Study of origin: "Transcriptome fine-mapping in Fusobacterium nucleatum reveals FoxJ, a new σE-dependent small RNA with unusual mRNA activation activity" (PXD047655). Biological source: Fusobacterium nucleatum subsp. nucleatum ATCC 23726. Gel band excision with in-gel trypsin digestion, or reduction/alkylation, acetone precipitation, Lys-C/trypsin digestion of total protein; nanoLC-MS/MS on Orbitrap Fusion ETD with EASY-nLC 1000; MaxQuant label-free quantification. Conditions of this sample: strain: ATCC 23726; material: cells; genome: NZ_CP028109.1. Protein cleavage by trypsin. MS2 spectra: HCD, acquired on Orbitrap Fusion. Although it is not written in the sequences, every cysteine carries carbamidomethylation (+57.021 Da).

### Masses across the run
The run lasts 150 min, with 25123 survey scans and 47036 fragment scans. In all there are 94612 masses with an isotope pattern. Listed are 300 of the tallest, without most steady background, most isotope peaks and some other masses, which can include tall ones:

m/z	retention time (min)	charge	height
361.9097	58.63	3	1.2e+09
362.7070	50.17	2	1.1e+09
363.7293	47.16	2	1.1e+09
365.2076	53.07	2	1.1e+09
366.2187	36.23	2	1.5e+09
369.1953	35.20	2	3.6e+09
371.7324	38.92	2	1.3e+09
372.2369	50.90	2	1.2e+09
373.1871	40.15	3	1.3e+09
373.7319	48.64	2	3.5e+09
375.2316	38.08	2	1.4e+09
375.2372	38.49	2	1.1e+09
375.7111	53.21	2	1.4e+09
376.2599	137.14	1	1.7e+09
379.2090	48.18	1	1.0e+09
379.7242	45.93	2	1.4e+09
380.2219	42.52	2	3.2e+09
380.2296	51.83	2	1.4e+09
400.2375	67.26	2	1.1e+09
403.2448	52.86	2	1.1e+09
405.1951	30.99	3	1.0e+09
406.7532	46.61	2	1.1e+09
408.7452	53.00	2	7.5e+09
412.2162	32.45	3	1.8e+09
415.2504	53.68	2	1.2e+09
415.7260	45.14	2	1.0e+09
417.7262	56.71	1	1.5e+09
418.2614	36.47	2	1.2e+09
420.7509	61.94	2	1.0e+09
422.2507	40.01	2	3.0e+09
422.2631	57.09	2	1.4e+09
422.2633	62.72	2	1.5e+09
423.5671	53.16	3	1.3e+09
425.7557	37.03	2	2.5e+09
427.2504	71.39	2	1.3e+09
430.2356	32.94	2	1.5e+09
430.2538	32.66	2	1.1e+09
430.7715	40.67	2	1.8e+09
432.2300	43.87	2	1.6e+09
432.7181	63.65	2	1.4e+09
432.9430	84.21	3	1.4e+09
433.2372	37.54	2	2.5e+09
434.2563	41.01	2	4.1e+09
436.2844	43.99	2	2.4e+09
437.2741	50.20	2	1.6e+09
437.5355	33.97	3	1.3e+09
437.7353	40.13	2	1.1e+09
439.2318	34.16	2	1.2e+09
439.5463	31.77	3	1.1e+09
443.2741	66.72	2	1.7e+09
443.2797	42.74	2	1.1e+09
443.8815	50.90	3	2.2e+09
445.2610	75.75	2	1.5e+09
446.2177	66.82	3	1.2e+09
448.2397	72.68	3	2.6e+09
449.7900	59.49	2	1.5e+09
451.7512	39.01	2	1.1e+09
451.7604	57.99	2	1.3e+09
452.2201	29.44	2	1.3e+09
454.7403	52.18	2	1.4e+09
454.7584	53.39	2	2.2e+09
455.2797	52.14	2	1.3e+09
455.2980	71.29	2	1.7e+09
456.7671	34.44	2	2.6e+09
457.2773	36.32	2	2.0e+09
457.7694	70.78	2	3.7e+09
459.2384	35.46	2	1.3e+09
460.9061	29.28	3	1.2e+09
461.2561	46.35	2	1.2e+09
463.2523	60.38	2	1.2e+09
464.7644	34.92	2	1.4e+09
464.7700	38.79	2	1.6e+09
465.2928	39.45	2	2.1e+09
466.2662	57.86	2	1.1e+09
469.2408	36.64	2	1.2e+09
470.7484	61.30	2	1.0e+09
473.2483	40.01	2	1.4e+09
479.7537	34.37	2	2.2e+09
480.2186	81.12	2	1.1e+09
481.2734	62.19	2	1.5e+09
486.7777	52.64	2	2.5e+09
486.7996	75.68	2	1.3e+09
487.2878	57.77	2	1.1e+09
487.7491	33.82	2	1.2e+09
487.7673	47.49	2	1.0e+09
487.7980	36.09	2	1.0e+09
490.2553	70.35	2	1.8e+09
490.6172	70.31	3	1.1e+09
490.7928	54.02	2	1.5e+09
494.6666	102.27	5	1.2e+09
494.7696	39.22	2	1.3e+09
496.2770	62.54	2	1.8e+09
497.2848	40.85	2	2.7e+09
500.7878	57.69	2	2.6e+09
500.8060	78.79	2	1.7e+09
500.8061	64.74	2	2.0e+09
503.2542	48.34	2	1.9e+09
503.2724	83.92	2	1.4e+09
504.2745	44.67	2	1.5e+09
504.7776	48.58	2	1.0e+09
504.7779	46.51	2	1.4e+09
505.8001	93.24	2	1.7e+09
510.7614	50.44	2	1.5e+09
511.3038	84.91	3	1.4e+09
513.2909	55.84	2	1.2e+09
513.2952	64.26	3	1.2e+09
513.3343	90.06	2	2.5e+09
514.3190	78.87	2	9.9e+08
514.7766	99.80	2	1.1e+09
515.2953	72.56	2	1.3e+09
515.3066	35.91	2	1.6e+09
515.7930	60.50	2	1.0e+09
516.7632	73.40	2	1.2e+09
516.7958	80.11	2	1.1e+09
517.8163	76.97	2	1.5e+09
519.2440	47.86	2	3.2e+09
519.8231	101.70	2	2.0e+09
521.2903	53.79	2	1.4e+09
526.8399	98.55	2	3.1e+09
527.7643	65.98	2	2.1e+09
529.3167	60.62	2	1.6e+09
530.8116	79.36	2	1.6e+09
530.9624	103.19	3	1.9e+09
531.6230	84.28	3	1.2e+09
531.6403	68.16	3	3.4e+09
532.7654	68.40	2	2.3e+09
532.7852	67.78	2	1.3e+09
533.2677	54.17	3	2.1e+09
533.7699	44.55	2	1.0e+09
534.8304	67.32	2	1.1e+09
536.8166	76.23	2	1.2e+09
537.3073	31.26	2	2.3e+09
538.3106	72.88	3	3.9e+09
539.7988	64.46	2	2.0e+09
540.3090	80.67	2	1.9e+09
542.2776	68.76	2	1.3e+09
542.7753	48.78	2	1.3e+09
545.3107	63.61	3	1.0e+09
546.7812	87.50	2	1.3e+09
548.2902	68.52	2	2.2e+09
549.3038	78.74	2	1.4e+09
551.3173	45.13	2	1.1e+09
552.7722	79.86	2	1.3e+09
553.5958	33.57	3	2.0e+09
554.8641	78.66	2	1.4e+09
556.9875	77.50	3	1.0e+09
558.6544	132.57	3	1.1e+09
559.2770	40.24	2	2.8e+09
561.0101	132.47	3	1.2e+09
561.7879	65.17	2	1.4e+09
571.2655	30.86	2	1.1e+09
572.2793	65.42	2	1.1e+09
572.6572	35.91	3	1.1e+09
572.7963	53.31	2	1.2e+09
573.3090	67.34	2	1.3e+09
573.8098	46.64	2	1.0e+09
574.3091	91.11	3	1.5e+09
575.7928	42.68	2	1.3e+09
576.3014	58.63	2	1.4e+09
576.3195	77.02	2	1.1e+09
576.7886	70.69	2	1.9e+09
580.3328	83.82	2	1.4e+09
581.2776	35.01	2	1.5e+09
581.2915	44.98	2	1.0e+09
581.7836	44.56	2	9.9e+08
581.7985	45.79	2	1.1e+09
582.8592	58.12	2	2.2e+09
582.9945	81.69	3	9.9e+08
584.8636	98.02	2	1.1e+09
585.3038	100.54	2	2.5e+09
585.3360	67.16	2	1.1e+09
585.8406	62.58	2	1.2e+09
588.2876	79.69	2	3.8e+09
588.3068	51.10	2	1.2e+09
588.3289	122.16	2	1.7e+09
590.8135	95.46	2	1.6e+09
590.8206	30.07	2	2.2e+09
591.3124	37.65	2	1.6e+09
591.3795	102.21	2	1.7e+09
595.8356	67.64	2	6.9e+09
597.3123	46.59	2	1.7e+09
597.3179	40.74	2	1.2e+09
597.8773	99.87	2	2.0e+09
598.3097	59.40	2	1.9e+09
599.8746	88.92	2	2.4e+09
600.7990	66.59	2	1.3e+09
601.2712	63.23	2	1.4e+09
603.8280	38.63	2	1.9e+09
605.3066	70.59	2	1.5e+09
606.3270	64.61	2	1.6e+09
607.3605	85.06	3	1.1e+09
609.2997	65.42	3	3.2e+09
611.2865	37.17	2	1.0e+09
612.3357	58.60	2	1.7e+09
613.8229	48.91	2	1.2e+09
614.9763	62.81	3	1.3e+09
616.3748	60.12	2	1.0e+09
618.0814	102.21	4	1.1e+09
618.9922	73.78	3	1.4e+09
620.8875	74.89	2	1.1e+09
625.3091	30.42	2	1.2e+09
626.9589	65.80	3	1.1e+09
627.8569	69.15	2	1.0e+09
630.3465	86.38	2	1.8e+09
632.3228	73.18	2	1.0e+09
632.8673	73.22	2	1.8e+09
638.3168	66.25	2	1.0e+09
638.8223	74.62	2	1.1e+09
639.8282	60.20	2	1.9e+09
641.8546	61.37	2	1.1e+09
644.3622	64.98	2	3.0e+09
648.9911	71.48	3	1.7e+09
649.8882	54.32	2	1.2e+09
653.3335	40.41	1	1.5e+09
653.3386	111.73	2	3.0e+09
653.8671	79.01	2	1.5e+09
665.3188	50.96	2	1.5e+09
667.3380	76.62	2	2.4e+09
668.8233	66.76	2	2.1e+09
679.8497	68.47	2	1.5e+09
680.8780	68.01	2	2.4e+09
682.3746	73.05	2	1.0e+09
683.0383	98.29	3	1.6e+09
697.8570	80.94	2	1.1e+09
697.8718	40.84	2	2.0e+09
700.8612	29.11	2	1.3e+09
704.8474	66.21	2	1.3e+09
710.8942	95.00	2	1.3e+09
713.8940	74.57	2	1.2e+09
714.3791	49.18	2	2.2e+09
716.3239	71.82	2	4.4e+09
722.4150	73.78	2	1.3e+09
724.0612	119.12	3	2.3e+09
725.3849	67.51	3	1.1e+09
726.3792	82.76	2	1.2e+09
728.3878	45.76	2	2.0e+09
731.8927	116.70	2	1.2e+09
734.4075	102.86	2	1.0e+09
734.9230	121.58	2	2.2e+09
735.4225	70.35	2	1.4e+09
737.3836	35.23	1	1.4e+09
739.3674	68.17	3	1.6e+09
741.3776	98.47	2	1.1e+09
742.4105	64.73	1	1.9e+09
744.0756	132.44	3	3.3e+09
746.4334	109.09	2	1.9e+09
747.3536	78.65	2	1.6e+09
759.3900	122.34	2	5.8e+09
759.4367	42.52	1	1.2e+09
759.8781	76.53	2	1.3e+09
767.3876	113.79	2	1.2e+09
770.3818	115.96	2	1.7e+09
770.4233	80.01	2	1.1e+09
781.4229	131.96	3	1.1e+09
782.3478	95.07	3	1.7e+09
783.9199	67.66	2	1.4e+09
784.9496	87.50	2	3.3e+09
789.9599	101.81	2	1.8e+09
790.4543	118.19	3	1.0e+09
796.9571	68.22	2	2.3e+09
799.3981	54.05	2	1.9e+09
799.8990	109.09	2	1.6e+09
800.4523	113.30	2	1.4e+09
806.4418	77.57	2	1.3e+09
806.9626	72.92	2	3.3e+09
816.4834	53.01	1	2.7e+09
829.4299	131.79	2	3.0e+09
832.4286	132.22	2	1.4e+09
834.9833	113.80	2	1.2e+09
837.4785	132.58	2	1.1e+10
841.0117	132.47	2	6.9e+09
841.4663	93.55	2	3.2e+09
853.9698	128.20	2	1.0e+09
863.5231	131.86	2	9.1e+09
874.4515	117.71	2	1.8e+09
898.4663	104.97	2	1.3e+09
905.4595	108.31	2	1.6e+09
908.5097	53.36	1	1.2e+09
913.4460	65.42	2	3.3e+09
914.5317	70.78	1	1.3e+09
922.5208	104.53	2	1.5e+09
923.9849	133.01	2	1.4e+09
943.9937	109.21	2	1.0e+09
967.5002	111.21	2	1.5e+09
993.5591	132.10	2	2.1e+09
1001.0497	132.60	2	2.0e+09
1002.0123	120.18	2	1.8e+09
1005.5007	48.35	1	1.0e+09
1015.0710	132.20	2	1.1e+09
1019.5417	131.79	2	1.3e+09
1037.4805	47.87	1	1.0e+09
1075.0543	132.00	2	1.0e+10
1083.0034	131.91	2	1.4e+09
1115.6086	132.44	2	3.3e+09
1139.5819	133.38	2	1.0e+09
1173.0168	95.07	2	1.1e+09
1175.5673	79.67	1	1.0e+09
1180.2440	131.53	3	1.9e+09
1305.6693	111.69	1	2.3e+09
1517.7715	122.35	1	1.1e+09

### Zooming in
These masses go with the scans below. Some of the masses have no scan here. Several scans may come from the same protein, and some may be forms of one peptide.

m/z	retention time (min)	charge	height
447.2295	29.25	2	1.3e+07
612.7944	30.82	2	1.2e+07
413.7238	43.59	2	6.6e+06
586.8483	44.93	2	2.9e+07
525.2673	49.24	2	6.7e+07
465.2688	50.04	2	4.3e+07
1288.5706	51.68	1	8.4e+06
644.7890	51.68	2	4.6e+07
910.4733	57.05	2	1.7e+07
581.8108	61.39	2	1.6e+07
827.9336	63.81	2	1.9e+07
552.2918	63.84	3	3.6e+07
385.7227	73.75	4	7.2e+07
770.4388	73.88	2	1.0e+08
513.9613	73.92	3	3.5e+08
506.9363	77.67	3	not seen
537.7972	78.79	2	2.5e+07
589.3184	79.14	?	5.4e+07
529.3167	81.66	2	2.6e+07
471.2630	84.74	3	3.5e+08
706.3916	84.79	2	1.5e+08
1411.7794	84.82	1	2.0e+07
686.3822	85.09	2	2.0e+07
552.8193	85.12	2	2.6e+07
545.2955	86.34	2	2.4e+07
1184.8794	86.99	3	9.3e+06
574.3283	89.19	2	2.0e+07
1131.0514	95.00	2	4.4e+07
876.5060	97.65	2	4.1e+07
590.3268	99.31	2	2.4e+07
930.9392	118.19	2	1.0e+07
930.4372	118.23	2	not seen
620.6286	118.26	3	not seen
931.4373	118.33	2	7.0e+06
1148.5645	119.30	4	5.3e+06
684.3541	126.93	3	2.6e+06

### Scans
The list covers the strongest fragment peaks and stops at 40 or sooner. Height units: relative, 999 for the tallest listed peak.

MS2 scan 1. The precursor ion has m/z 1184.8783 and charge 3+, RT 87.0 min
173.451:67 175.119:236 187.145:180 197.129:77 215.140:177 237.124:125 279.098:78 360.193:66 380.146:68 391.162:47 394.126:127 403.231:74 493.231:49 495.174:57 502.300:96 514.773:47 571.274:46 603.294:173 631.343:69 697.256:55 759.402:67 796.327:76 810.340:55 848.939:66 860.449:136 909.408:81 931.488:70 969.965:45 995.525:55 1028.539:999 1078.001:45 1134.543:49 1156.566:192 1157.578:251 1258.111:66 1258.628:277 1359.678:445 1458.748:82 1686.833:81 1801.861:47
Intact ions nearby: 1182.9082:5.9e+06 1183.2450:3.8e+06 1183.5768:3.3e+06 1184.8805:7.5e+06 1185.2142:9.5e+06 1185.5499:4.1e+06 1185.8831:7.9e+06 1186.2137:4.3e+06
Proposed sequence: LTYDDSTNEFVITDHDNNVTTEPATQEVLDR 99%
Source protein: C4-dicarboxylate anaerobic carrier (HMPREF0397_1069, D5RCY4)
Peak identities:
y1 175.119
y3 403.231
y4 502.300
y5 631.343
y6 759.402
y7 860.449
y8 931.488
y9 1028.539
y9(2+) 514.773
y10 1157.578
y11 1258.628
y12 1359.678
y13 1458.748
y15 1686.833
y16 1801.861
y17(2+) 969.965
y19(2+) 1078.001
y20(2+) 1134.543
b2 215.140
b4 493.231
b2-H2O 197.129
b3-H2O 360.193
a2 187.145
int YD 279.098
int TYD 380.146
int NEF 391.162
int YDD 394.126
int TYDD 495.174

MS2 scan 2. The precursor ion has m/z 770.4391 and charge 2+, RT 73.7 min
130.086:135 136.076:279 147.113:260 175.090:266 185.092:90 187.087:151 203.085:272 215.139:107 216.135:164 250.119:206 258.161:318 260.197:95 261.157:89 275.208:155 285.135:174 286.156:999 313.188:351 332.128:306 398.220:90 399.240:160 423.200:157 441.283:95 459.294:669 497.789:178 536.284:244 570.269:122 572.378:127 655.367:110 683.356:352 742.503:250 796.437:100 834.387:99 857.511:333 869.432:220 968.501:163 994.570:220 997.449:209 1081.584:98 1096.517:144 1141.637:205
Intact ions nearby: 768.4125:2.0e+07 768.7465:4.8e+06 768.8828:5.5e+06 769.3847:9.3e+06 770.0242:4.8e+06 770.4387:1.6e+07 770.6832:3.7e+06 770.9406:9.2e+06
Proposed sequence: VWIFHGEVLPSKK 99%
Source protein: Small ribosomal subunit protein uS3 (rpsC, Q8RIG1)
Peak identities:
y1 147.113
y2 275.208
y4 459.294
y5 572.378
y8 857.511
y9 994.570
y9(2+) 497.789
y10 1141.637
b2 286.156
b3 399.240
b7 869.432
b8 968.501
b9 1081.584
y1-NH3 130.086
y4-H2O 441.283
a2 258.161
int PS 185.092
int SK 216.135
int FH 285.135
int PSK 313.188
int IFH 398.220
int HGEV 423.200

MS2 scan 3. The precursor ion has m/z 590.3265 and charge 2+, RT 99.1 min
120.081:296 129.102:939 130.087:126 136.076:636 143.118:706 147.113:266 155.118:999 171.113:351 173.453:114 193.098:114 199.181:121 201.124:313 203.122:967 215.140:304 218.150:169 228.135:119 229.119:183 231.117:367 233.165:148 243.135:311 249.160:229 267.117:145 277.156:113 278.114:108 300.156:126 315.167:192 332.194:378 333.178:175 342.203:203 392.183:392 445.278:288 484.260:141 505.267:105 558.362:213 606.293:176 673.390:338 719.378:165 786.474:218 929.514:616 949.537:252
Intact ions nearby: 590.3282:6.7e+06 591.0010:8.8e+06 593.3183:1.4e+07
Proposed sequence: VMYLDILNAK 99%
Source protein: Endonuclease MutS2 (mutS2, Q8RIK8)
Peak identities:
y1 147.113
y2 218.150
y3 332.194
y4 445.278
y5 558.362
y6 673.390
y7 786.474
y8 949.537
b2 231.117
y1-H2O 129.102
y1-NH3 130.087
y2-NH3 201.124
y3-NH3 315.167
a2 203.122
int LDI 342.203
int YLD 392.183
int YLDI 505.267
imm. Y 136.076

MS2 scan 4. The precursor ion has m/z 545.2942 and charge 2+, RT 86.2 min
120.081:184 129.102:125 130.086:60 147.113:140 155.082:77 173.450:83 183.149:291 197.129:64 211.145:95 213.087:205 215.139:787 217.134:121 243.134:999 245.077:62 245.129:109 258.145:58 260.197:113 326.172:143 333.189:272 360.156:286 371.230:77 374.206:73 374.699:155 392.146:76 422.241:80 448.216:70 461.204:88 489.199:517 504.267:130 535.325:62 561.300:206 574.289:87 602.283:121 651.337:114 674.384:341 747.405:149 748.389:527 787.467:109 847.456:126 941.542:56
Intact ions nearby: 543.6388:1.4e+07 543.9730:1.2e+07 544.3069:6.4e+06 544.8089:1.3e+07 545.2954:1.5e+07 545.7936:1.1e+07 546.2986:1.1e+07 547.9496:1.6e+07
Proposed sequence: LEVPFDEIK 99%
Source protein: Endonuclease MutS2 (mutS2, Q8RIK8)
Peak identities:
y1 147.113
y2 260.197
y4 504.267
y5 651.337
y5(2+) 326.172
y6 748.389
y6(2+) 374.699
y7 847.456
b2 243.134
y1-H2O 129.102
y1-NH3 130.086
y3-H2O 371.230
a2 215.139
int VP 197.129
int PF-CO 217.134
int DE 245.077
int PF 245.129
int PFD 360.156
int FDE 392.146
int PFDE 489.199
int PFDEI 602.283
imm. F 120.081

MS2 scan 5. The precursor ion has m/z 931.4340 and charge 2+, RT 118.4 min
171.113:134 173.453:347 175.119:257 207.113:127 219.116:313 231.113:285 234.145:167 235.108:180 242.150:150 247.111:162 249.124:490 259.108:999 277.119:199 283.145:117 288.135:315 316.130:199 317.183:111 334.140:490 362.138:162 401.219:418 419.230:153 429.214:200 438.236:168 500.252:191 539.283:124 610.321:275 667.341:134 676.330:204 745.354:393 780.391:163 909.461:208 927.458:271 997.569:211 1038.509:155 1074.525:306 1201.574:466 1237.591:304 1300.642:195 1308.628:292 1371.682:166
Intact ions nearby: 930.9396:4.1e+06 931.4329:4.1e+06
Proposed sequence: M(ox)VDEAVYELETYLDR 99%
Source protein: Endonuclease MutS2 (mutS2, Q8RIK8)
Peak identities:
y1 175.119
y5 667.341
y7 909.461
y8 1038.509
y9 1201.574
y10 1300.642
y11 1371.682
b2 247.111
b3 362.138
a2 219.116
a3 334.140

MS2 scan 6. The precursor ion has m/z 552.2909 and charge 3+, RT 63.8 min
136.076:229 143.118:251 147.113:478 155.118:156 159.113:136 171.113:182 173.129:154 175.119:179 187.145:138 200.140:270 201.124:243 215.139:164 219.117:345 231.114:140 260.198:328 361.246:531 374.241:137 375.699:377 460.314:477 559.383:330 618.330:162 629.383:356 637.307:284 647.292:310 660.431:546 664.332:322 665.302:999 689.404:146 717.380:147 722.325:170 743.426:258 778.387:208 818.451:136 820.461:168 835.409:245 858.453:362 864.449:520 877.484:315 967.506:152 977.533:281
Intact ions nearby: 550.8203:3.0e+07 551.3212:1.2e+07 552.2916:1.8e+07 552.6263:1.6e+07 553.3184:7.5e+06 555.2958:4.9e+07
Proposed sequence: IGGHGEGGLGCTVVTLK 99%
Source protein: Endonuclease MutS2 (mutS2, Q8RIK8)
Peak identities:
y1 147.113
y2 260.198
y3 361.246
y4 460.314
y5 559.383
y6 660.431
y7 820.461
y8 877.484
b2 171.113
b8 665.302
b9 778.387
b10 835.409
b8-H2O 647.292
a2 143.118
a3 200.140
a8 637.307
int TV-CO 173.129
int TL-CO 187.145
int TV 201.124
int TL 215.139

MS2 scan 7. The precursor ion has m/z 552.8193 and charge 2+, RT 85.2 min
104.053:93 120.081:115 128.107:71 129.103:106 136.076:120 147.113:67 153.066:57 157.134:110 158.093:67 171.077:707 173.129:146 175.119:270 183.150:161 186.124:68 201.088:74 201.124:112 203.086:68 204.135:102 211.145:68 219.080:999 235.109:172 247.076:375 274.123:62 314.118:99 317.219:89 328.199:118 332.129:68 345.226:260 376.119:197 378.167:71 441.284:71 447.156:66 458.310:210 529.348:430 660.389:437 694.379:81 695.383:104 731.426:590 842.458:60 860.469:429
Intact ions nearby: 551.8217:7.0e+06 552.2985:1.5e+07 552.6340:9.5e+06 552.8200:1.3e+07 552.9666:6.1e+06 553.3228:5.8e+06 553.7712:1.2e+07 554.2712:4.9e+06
Proposed sequence: VTPLTFEIGK 90%
Source protein: Endonuclease MutS2 (mutS2, Q8RIK8)
Peak identities:
y1 147.113
y2 204.135
y3 317.219
y6 694.379
b2 201.124
y1-H2O 129.103
y2-H2O 186.124
a2 173.129
imm. F 120.081
Likely co-fragmented peptide: DMEAMAIGLR (2+), giving y1 175.119, b2 247.076, y3 345.226, b3 376.119, b4 447.156, y4 458.310, y5 529.348, y6 660.389, y7 731.426, y8 860.469

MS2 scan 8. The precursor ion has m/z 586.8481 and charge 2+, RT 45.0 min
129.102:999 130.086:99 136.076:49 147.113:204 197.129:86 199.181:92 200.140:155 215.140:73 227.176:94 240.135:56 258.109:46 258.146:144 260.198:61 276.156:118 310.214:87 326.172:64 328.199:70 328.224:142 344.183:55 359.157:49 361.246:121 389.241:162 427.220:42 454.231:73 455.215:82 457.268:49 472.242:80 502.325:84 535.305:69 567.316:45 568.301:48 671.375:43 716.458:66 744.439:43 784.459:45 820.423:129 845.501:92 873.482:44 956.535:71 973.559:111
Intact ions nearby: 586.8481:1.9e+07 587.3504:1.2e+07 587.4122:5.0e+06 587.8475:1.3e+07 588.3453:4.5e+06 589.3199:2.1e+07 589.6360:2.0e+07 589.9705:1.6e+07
Proposed sequence: AKQETLIIEK 99%
Source protein: Endonuclease MutS2 (mutS2, Q8RIK8)
Peak identities:
y1 147.113
y2 276.156
y3 389.241
y4 502.325
y6 716.458
y7 845.501
y8 973.559
b2 200.140
b3 328.199
b6 671.375
b7 784.459
y1-H2O 129.102
y1-NH3 130.086
y2-H2O 258.146
y8-NH3 956.535
int TLI-H2O 310.214
int ETL-H2O 326.172
int TLI 328.224
int ETL 344.183
int QET 359.157
int ETLI 457.268
int QETL 472.242

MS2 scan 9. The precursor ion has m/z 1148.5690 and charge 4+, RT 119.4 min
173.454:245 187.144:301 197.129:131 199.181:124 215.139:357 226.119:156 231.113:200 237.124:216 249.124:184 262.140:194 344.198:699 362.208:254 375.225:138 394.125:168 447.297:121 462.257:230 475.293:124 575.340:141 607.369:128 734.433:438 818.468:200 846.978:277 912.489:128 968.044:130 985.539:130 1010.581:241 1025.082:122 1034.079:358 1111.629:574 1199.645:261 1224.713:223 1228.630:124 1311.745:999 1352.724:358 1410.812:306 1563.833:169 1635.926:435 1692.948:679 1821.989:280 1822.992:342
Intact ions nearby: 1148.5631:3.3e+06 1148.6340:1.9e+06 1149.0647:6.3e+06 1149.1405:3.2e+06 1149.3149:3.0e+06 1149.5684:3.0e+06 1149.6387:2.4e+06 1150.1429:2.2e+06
Proposed sequence: LTYDDSTNEFVITDHDNNVTTEPATQEVLDRLQIQLSLDK 60%
Source protein: C4-dicarboxylate anaerobic carrier (HMPREF0397_1069, D5RCY4), if the peptide is right
Peak identities:
y2 262.140
y3 375.225
y4 462.257
y5 575.340
y10(2+) 607.369
y18(2+) 1034.079
y21(2+) 1199.645
b2 215.139
b2-H2O 197.129
a2 187.144
int YDD 394.125
Likely co-fragmented peptide: FTLLEGPQVSITYLGFNLRK (2+), giving b2 249.124, b3 362.208, b4 475.293, y6 734.433, b9 985.539, y8 1010.581, y9 1111.629, y10 1224.713, y11 1311.745, y12 1410.812, y14 1635.926, y15 1692.948, y16 1821.989

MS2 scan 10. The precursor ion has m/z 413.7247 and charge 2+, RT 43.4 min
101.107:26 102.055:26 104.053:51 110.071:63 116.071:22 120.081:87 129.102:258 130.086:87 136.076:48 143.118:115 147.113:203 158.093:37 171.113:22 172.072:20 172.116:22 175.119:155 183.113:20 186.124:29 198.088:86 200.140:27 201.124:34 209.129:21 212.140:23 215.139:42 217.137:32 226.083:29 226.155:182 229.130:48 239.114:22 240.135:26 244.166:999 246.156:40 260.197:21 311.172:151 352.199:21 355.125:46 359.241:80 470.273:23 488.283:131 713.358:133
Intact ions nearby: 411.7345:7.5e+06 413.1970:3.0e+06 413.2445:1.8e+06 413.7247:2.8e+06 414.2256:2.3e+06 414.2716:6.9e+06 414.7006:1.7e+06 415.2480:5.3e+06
Proposed sequence: LN(-nh3)GAEIAR 70%
Source protein: Small ribosomal subunit protein uS3 (rpsC, Q8RIG1), if the peptide is right
Peak identities:
y1 175.119
y2 246.156
y3 359.241
y4 488.283
y7 713.358
y1-NH3 158.093
y2-NH3 229.130
y4-H2O 470.273
a2 183.113
a3 240.135
imm. E 102.055

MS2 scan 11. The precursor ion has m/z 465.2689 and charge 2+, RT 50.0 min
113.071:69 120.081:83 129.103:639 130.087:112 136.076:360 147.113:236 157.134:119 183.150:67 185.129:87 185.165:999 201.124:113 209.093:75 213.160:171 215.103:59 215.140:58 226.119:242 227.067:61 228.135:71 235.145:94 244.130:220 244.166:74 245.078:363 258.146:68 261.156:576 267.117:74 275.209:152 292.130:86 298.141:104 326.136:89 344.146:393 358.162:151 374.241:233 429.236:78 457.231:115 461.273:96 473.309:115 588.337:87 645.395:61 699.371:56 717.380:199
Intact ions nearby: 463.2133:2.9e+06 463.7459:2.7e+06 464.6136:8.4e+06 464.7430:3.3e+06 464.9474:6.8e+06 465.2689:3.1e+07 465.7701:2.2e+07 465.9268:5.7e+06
Proposed sequence: VIEDVINK 99%
Source protein: Endonuclease MutS2 (mutS2, Q8RIK8)
Peak identities:
y1 147.113
y2 261.156
y3 374.241
y4 473.309
y5 588.337
y6 717.380
b2 213.160
b4 457.231
y1-H2O 129.103
y1-NH3 130.087
y2-NH3 244.130
y6-H2O 699.371
a2 185.165
a4 429.236
int DV 215.103
int ED-H2O 227.067
int IN 228.135
int ED 245.078
int EDV-H2O 326.136
int EDV 344.146
int IED 358.162

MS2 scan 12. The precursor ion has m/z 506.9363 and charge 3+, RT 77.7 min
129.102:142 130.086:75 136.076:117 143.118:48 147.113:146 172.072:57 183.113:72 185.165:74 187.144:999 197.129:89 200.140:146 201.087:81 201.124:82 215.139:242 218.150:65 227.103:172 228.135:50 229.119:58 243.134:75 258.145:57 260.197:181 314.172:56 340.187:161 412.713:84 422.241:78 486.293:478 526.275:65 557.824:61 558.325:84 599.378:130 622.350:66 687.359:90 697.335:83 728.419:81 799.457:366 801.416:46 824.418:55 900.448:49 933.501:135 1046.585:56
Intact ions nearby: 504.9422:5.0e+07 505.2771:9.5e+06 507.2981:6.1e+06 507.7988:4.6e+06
Proposed sequence: NLNMLSTALREEK 90%
Source protein: Endonuclease MutS2 (mutS2, Q8RIK8)
Peak identities:
y1 147.113
y8 933.501
y9 1046.585
b2 228.135
y1-H2O 129.102
y1-NH3 130.086
y2-H2O 258.145
a2 200.140

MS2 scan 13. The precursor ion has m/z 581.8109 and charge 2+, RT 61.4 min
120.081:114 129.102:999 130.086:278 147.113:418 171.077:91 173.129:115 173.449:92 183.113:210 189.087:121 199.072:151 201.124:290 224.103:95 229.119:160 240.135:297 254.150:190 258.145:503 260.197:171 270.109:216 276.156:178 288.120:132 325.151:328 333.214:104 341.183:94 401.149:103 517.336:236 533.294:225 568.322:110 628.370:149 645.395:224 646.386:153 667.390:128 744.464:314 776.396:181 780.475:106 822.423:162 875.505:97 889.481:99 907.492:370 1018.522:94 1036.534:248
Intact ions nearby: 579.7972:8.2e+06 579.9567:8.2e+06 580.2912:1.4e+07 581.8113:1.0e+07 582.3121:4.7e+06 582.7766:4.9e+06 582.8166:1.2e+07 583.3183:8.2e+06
Proposed sequence: ESAMVQSGILK 99%
Source protein: Endonuclease MutS2 (mutS2, Q8RIK8)
Peak identities:
y1 147.113
y2 260.197
y5 517.336
y6 645.395
y7 744.464
y8 875.505
b3 288.120
y1-H2O 129.102
y1-NH3 130.086
y6-NH3 628.370
b2-H2O 199.072
b3-H2O 270.109
b4-H2O 401.149
a2 189.087
int SGI-H2O 240.135
int SGI 258.145

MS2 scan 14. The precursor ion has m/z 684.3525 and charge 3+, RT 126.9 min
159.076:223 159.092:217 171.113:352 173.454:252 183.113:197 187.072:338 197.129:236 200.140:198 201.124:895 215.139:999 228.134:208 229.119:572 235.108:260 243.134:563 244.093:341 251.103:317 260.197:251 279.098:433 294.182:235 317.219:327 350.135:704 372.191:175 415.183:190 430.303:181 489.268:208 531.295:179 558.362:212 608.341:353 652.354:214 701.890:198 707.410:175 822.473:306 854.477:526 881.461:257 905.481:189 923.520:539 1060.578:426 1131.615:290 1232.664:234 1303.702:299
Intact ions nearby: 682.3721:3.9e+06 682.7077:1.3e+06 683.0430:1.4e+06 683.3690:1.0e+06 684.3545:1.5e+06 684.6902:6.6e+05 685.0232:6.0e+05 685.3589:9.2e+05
Proposed sequence: ADIDYAVATAHTTYGALGIK 99%
Source protein: Small ribosomal subunit protein uS3 (rpsC, Q8RIG1)
Peak identities:
y2 260.197
y3 317.219
y4 430.303
y6 558.362
y8 822.473
y9 923.520
y10 1060.578
y11 1131.615
y12 1232.664
y13 1303.702
y13(2+) 652.354
y14(2+) 701.890
b2 187.072
b4 415.183
a2 159.076
int DYA 350.135

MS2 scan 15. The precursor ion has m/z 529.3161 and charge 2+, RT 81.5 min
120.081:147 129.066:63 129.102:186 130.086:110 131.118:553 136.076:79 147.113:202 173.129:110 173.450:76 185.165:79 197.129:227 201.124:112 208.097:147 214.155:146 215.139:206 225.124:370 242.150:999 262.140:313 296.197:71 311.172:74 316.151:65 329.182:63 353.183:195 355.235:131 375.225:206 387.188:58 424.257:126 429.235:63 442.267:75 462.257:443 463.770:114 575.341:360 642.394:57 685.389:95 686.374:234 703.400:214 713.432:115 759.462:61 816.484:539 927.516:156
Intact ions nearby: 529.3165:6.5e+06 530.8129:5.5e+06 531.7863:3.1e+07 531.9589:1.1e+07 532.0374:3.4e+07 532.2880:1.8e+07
Proposed sequence: LQIQLSLDK 99%
Source protein: C4-dicarboxylate anaerobic carrier (HMPREF0397_1069, D5RCY4)
Peak identities:
y1 147.113
y2 262.140
y3 375.225
y4 462.257
y5 575.341
y6 703.400
y7 816.484
b2 242.150
b3 355.235
y1-H2O 129.102
y1-NH3 130.086
y6-H2O 685.389
y6-NH3 686.374
y8-NH3 927.516
y8-H2O(2+) 463.770
b2-NH3 225.124
a2 214.155
int LS-CO 173.129
int LS 201.124
int QLS-H2O 311.172
int SLD 316.151
int QLS 329.182
int LSLD 429.235
int IQLS 442.267

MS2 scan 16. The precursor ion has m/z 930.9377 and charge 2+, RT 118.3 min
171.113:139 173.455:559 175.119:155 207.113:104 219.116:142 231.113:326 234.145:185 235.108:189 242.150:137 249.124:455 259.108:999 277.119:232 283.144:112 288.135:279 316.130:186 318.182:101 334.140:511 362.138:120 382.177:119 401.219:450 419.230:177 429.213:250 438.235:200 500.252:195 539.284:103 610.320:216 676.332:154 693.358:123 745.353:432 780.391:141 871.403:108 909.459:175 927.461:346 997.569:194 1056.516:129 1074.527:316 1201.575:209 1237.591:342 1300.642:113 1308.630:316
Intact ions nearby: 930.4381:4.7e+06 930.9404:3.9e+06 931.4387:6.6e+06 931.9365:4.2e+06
Proposed sequence: MVDEAIYELETYLDR picked at isotope +1 45%
Source protein: a variant or close relative of Endonuclease MutS2 (mutS2, Q8RIK8), if the peptide is right
Peak identities:
y1 175.119
y7 909.459
y9 1201.575
y11(2+) 693.358
b2 231.113

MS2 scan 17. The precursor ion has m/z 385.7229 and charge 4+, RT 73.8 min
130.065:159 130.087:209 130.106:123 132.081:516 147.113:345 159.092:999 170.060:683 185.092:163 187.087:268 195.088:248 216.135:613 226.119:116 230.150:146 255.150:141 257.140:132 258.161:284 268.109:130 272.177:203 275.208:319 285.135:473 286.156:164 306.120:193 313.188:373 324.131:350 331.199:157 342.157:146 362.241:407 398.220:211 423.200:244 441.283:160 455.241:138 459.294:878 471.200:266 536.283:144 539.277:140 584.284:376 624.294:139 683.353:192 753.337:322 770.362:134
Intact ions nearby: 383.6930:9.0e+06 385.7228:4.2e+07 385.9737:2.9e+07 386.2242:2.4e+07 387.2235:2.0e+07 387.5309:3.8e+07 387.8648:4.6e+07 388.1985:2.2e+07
Same neutral mass as scan 2, in a different charge state and at about the same time. Shared peaks include that scan's b2, y1, y2 and y4.
Proposed sequence: VWIFHGEVLPSKK 99%
Source protein: Small ribosomal subunit protein uS3 (rpsC, Q8RIG1)
Peak identities:
y1 147.113
y2 275.208
y3 362.241
y4 459.294
y4(2+) 230.150
b2 286.156
y1-NH3 130.087
y4-H2O 441.283
a2 258.161
int HGE-H2O 306.120
int PSK 313.188
int HGE 324.131
int FHG 342.157
int IFH 398.220
int HGEV 423.200
int IFHG 455.241
int FHGE 471.200
imm. W 159.092

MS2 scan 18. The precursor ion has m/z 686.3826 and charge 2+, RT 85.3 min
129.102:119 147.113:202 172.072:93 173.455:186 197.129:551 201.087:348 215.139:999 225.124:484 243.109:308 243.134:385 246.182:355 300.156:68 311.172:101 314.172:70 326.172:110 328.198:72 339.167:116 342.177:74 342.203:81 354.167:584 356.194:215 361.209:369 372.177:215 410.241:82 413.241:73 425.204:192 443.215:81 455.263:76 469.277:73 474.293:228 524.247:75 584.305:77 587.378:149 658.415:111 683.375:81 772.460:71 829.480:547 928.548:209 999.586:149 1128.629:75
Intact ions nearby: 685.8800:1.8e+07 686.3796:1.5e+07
Proposed sequence: unknown

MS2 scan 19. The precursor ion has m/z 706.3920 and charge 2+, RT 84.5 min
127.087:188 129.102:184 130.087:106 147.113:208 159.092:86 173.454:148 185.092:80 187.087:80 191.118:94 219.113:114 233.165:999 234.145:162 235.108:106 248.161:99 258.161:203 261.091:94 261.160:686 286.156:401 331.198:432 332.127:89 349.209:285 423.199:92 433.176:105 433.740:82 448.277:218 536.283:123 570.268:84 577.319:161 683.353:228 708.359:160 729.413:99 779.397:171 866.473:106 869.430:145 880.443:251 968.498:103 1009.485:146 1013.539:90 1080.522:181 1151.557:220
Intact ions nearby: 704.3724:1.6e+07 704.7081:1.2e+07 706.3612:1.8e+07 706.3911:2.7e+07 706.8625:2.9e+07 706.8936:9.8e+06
Compared with scan 17, the neutral mass is about 128.09 Da lighter. Shared peaks include scan 17's b2 and y1. Shifted by that mass: scan 17's y3 to 234.145 (y2 here), y4 to 331.198 (y3 here).
Proposed sequence: VWIFHGEVLPSK 99%
Source protein: Small ribosomal subunit protein uS3 (rpsC, Q8RIG1)
Peak identities:
y1 147.113
y2 234.145
y3 331.198
y7 729.413
y8 866.473
y8(2+) 433.740
y9 1013.539
b2 286.156
b7 869.430
b8 968.498
y1-H2O 129.102
y1-NH3 130.087
a2 258.161
int HGEV 423.199
imm. W 159.092
Likely co-fragmented peptide: LFAAETAMEVTTK (2+), giving y2 248.161, b2 261.160, y3 349.209, y4 448.277, y5 577.319, y6 708.359, y7 779.397, y8 880.443, y9 1009.485, y10 1080.522, y11 1151.557

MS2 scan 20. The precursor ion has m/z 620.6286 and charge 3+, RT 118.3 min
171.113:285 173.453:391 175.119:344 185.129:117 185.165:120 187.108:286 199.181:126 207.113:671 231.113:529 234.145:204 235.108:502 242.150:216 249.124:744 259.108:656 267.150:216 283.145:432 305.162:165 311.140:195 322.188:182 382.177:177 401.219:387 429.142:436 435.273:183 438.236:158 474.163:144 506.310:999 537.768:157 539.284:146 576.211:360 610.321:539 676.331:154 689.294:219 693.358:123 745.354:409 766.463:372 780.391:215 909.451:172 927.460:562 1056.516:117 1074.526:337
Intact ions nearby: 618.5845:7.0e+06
Proposed sequence: no reliable match

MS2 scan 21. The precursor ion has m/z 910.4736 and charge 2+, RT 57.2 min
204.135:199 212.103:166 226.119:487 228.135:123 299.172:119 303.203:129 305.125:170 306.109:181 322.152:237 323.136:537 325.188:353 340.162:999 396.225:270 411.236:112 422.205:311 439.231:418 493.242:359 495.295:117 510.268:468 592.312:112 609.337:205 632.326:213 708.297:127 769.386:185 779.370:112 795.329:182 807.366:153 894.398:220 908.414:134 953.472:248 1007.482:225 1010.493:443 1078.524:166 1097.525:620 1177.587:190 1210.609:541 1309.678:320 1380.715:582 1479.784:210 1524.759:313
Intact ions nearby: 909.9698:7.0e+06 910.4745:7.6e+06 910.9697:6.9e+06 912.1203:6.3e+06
Proposed sequence: unknown

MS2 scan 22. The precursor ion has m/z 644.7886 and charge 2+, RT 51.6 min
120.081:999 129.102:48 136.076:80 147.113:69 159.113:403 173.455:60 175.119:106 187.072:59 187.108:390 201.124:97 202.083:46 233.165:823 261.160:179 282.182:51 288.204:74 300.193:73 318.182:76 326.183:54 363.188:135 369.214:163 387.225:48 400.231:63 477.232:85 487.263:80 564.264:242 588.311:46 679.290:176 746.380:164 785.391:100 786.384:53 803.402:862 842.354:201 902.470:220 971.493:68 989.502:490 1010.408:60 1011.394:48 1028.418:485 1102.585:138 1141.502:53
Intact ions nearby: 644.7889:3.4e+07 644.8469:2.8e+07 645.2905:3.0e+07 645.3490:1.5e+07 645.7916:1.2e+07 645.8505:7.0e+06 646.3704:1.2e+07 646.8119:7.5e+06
Proposed sequence: FLGEYDSNSEK 99%
Source protein: C4-dicarboxylate anaerobic carrier (HMPREF0397_1069, D5RCY4)
Peak identities:
y1 147.113
y3 363.188
y4 477.232
y5 564.264
y6 679.290
y7 842.354
y9 1028.418
y10 1141.502
b2 261.160
b3 318.182
y1-H2O 129.102
y9-H2O 1010.408
y9-NH3 1011.394
a2 233.165
int GE 187.072
int SN 202.083
imm. F 120.081
imm. Y 136.076
Likely co-fragmented peptide: SVISVGTGTSGPAR (2+), giving y1 175.119, b2 187.108, b3 300.193, b4 387.225, y4 400.231, y5 487.263, y6 588.311, y8 746.380, y9 803.402, y10 902.470, y11 989.502, y12 1102.585

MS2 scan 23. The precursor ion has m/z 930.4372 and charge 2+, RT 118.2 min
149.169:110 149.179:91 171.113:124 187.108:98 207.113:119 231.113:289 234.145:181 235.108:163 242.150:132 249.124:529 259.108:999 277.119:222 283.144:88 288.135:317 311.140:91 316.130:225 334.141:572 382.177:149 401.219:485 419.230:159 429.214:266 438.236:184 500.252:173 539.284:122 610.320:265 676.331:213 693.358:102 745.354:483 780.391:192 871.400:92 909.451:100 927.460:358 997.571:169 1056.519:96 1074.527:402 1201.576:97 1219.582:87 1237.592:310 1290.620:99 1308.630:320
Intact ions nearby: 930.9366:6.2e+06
Proposed sequence: AGGSSSARVSAGGSSFSSGSR picked at isotope +1 25%; alternatively MVDEAIYELETYLDR 25%
The evidence is split between these peptides.
Peak identities, assuming the first:
y9 871.400
b15 1219.582
b15-H2O 1201.576

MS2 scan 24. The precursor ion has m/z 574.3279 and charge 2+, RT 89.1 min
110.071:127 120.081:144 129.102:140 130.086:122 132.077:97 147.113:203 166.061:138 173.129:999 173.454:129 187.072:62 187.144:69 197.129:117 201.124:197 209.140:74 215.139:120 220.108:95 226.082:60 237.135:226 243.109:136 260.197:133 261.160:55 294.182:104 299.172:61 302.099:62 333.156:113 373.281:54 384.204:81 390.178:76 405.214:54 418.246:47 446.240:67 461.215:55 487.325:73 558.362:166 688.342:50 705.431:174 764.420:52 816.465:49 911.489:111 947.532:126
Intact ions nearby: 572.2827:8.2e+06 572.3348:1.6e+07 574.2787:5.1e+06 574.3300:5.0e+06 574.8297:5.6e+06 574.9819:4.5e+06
Proposed sequence: SINQFANILK 99%
Source protein: Endonuclease MutS2 (mutS2, Q8RIK8)
Peak identities:
y1 147.113
y2 260.197
y3 373.281
y4 487.325
y5 558.362
y6 705.431
y8 947.532
b2 201.124
y1-H2O 129.102
y1-NH3 130.086
y7-NH3 816.465
a2 173.129
int NQ 243.109
int ANI 299.172
int FAN 333.156
int NQF 390.178
int FANI 446.240
int NQFA 461.215
imm. F 120.081

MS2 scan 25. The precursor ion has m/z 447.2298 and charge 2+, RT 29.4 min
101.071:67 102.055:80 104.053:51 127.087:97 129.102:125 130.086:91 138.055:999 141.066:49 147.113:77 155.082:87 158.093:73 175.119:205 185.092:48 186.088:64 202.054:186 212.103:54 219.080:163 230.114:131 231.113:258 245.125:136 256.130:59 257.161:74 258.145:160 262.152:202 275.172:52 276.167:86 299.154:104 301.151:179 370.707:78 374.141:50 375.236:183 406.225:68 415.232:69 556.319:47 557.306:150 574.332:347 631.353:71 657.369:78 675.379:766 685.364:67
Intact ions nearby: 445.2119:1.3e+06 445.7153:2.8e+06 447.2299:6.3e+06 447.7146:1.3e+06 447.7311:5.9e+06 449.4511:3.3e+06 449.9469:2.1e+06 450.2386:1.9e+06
Proposed sequence: AM(ox)TQAISR 99%
Source protein: Small ribosomal subunit protein uS3 (rpsC, Q8RIG1)
Peak identities:
y1 175.119
y2 262.152
y3 375.236
y5 574.332
y6 675.379
b2 219.080
y1-NH3 158.093
y2-NH3 245.125
y5-H2O 556.319
y5-NH3 557.306
y6-H2O 657.369
b2-CH4SO 155.082
b3-CH4SO 256.130
p-CH4SO(2+) 415.232
int TQ-H2O 212.103
int TQ 230.114
int TQA 301.151
imm. Q 101.071
imm. M 104.053

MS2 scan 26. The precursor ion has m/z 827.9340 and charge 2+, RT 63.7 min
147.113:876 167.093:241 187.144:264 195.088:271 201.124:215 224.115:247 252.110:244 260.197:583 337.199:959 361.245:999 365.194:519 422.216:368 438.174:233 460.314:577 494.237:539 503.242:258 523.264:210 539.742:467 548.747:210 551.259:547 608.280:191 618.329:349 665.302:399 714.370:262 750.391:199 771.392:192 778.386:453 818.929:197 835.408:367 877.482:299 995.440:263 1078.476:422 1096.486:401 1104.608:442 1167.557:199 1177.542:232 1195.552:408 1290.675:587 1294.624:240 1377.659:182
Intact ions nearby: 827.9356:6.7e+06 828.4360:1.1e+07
Same neutral mass as scan 6, at another charge and at about the same time. The peaks in common include that scan's b8, b9, b10, y1, y2, y3, y4 and y8.
Proposed sequence: IGGHGEGGLGCTVVTLK 99%
Source protein: Endonuclease MutS2 (mutS2, Q8RIK8)
Peak identities:
y1 147.113
y2 260.197
y3 361.245
y4 460.314
y8 877.482
y11 1104.608
y13 1290.675
y14(2+) 714.370
y16(2+) 771.392
b4 365.194
b5 422.216
b6 551.259
b7 608.280
b8 665.302
b9 778.386
b10 835.408
b11 995.440
b12 1096.486
b12(2+) 548.747
b13 1195.552
b14 1294.624
b12-H2O 1078.476
b12-H2O(2+) 539.742
b13-H2O 1177.542
b15-H2O 1377.659
a4 337.199
a6 523.264
a9 750.391
a13 1167.557
p-H2O(2+) 818.929
int GH-CO 167.093
int GH 195.088
int TV 201.124
int GGH 252.110

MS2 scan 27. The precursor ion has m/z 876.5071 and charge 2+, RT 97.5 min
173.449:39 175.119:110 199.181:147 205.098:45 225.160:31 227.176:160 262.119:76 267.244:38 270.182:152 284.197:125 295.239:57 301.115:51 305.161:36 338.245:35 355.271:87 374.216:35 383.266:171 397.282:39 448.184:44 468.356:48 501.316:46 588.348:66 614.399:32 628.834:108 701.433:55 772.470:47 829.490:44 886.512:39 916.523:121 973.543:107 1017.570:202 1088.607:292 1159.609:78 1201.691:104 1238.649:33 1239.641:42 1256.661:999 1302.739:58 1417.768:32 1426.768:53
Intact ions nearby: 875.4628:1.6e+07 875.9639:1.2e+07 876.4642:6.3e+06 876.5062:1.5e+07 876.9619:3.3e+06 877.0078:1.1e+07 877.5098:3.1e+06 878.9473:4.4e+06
Proposed sequence: LLVGIPGESNALTIAQR 99%
Source protein: Endonuclease MutS2 (mutS2, Q8RIK8)
Peak identities:
y1 175.119
y3 374.216
y5 588.348
y6 701.433
y7 772.470
y8 886.512
y9 973.543
y11 1159.609
y12 1256.661
y12(2+) 628.834
y14 1426.768
b2 227.176
b4 383.266
y12-H2O 1238.649
y12-NH3 1239.641
a2 199.181
a4 355.271
int LVG 270.182
Likely co-fragmented peptide: FGGADTLATSNTIAAAIR (2+), giving b2 205.098, b3 262.119, b5 448.184, y5 501.316, y6 614.399, y8 829.490, y9 916.523, y10 1017.570, y11 1088.607, y12 1201.691, y13 1302.739, y14 1417.768

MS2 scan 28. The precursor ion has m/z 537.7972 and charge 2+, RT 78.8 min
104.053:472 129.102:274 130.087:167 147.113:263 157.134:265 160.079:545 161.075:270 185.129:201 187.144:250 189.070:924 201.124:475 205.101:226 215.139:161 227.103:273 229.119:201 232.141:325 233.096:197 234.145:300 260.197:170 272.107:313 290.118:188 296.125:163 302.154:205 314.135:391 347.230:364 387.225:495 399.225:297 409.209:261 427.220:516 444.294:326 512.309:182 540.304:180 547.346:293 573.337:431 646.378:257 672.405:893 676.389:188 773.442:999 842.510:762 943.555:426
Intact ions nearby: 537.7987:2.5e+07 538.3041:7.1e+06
Proposed sequence: MGLPESIISK 99%
Source protein: Endonuclease MutS2 (mutS2, Q8RIK8)
Peak identities:
y1 147.113
y2 234.145
y3 347.230
y5 547.346
y6 676.389
y7 773.442
y7(2+) 387.225
y9 943.555
b2 189.070
b3 302.154
y1-H2O 129.102
y1-NH3 130.087
a2 161.075
int PES-H2O 296.125
int PES 314.135
int LPES 427.220
int PESII 540.304
imm. M 104.053
Likely co-fragmented peptide: MTGIVEVIGR (2+), giving y2 232.141, b2 233.096, b3 290.118, y4 444.294, y5 573.337, y6 672.405, y8 842.510

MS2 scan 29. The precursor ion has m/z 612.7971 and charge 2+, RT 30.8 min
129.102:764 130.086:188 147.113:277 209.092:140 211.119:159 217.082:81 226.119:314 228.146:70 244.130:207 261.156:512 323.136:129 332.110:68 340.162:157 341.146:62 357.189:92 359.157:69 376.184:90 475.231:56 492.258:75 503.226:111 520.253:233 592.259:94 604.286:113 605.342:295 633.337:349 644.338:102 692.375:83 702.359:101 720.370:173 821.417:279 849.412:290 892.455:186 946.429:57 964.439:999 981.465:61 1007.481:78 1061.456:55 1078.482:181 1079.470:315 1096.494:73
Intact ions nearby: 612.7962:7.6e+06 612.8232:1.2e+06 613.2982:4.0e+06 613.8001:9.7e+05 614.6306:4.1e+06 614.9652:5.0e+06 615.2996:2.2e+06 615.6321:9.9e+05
Proposed sequence: AREYISEDNK 99%
Source protein: Endonuclease MutS2 (mutS2, Q8RIK8)
Peak identities:
y1 147.113
y2 261.156
y3 376.184
y5 592.259
b2 228.146
b3 357.189
b4 520.253
b5 633.337
b6 720.370
b7 849.412
b8 964.439
b9 1078.482
y1-H2O 129.102
y1-NH3 130.086
y2-NH3 244.130
y3-NH3 359.157
b2-NH3 211.119
b3-NH3 340.162
b4-NH3 503.226
b6-H2O 702.359
b8-H2O 946.429
b9-NH3 1061.456
a4 492.258
a5 605.342
a6 692.375
a7 821.417
p-NH3(2+) 604.286
int SE 217.082
int SED 332.110

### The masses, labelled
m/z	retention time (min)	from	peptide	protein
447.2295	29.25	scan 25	AM(ox)TQAISR	rpsC
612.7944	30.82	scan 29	AREYISEDNK	mutS2
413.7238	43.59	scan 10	LN(-nh3)GAEIAR (uncertain)	rpsC, if the peptide is right
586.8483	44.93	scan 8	AKQETLIIEK	mutS2
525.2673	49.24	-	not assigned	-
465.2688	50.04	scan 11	VIEDVINK	mutS2
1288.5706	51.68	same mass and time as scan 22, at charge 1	FLGEYDSNSEK	C4-dicarboxylate anaerobic carrier (D5RCY4)
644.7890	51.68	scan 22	FLGEYDSNSEK	C4-dicarboxylate anaerobic carrier (D5RCY4)
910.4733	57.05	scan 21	not assigned	-
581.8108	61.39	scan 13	ESAMVQSGILK	mutS2
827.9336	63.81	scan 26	IGGHGEGGLGCTVVTLK	mutS2
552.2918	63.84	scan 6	IGGHGEGGLGCTVVTLK	mutS2
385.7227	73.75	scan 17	VWIFHGEVLPSKK	rpsC
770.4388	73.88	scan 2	VWIFHGEVLPSKK	rpsC
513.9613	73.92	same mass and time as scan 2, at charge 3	VWIFHGEVLPSKK	rpsC
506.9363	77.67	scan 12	NLNMLSTALREEK	mutS2
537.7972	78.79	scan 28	MGLPESIISK	mutS2
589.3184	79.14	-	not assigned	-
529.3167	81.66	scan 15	LQIQLSLDK	C4-dicarboxylate anaerobic carrier (D5RCY4)
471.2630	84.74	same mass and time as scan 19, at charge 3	VWIFHGEVLPSK	rpsC
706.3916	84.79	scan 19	VWIFHGEVLPSK	rpsC
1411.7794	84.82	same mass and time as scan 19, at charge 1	VWIFHGEVLPSK	rpsC
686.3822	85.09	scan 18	not assigned	-
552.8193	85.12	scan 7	VTPLTFEIGK	mutS2
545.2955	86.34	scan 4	LEVPFDEIK	mutS2
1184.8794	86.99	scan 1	LTYDDSTNEFVITDHDNNVTTEPATQEVLDR	C4-dicarboxylate anaerobic carrier (D5RCY4)
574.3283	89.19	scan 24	SINQFANILK	mutS2
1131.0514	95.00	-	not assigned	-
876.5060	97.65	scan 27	LLVGIPGESNALTIAQR	mutS2
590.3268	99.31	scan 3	VMYLDILNAK	mutS2
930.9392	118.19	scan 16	MVDEAIYELETYLDR picked at isotope +1 (only a guess)	a variant or close relative of mutS2, if the peptide is right
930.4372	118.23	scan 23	AGGSSSARVSAGGSSFSSGSR picked at isotope +1 (only a guess)	-
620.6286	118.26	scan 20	not assigned	-
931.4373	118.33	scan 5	M(ox)VDEAVYELETYLDR	mutS2
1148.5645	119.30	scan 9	LTYDDSTNEFVITDHDNNVTTEPATQEVLDRLQIQLSLDK (uncertain)	C4-dicarboxylate anaerobic carrier (D5RCY4), if the peptide is right
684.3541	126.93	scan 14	ADIDYAVATAHTTYGALGIK	rpsC

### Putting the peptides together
- Scans 1, 15 and 22: 3 peptides of C4-dicarboxylate anaerobic carrier (HMPREF0397_1069, D5RCY4). These scans cover residues 40-79 and 284-294 of its 505 residues. Scan 9 may belong here too.
- Scans 2, 14, 17, 19 and 25: 4 peptides of Small ribosomal subunit protein uS3 (rpsC, Q8RIG1). These scans cover residues 134-141 and 182-214 of its 219 residues. Scan 10 may belong here too.
- Scans 3, 4, 5, 6, 7, 8, 11, 12, 13, 24, 26, 27, 28 and 29: 13 peptides of Endonuclease MutS2 (mutS2, Q8RIK8). These scans cover residues 128-135, 270-279, 314-323, 478-514, 551-560, 607-619, 645-654, 660-679, 709-723 and 762-778 of its 778 residues. Scan 16 may belong here too.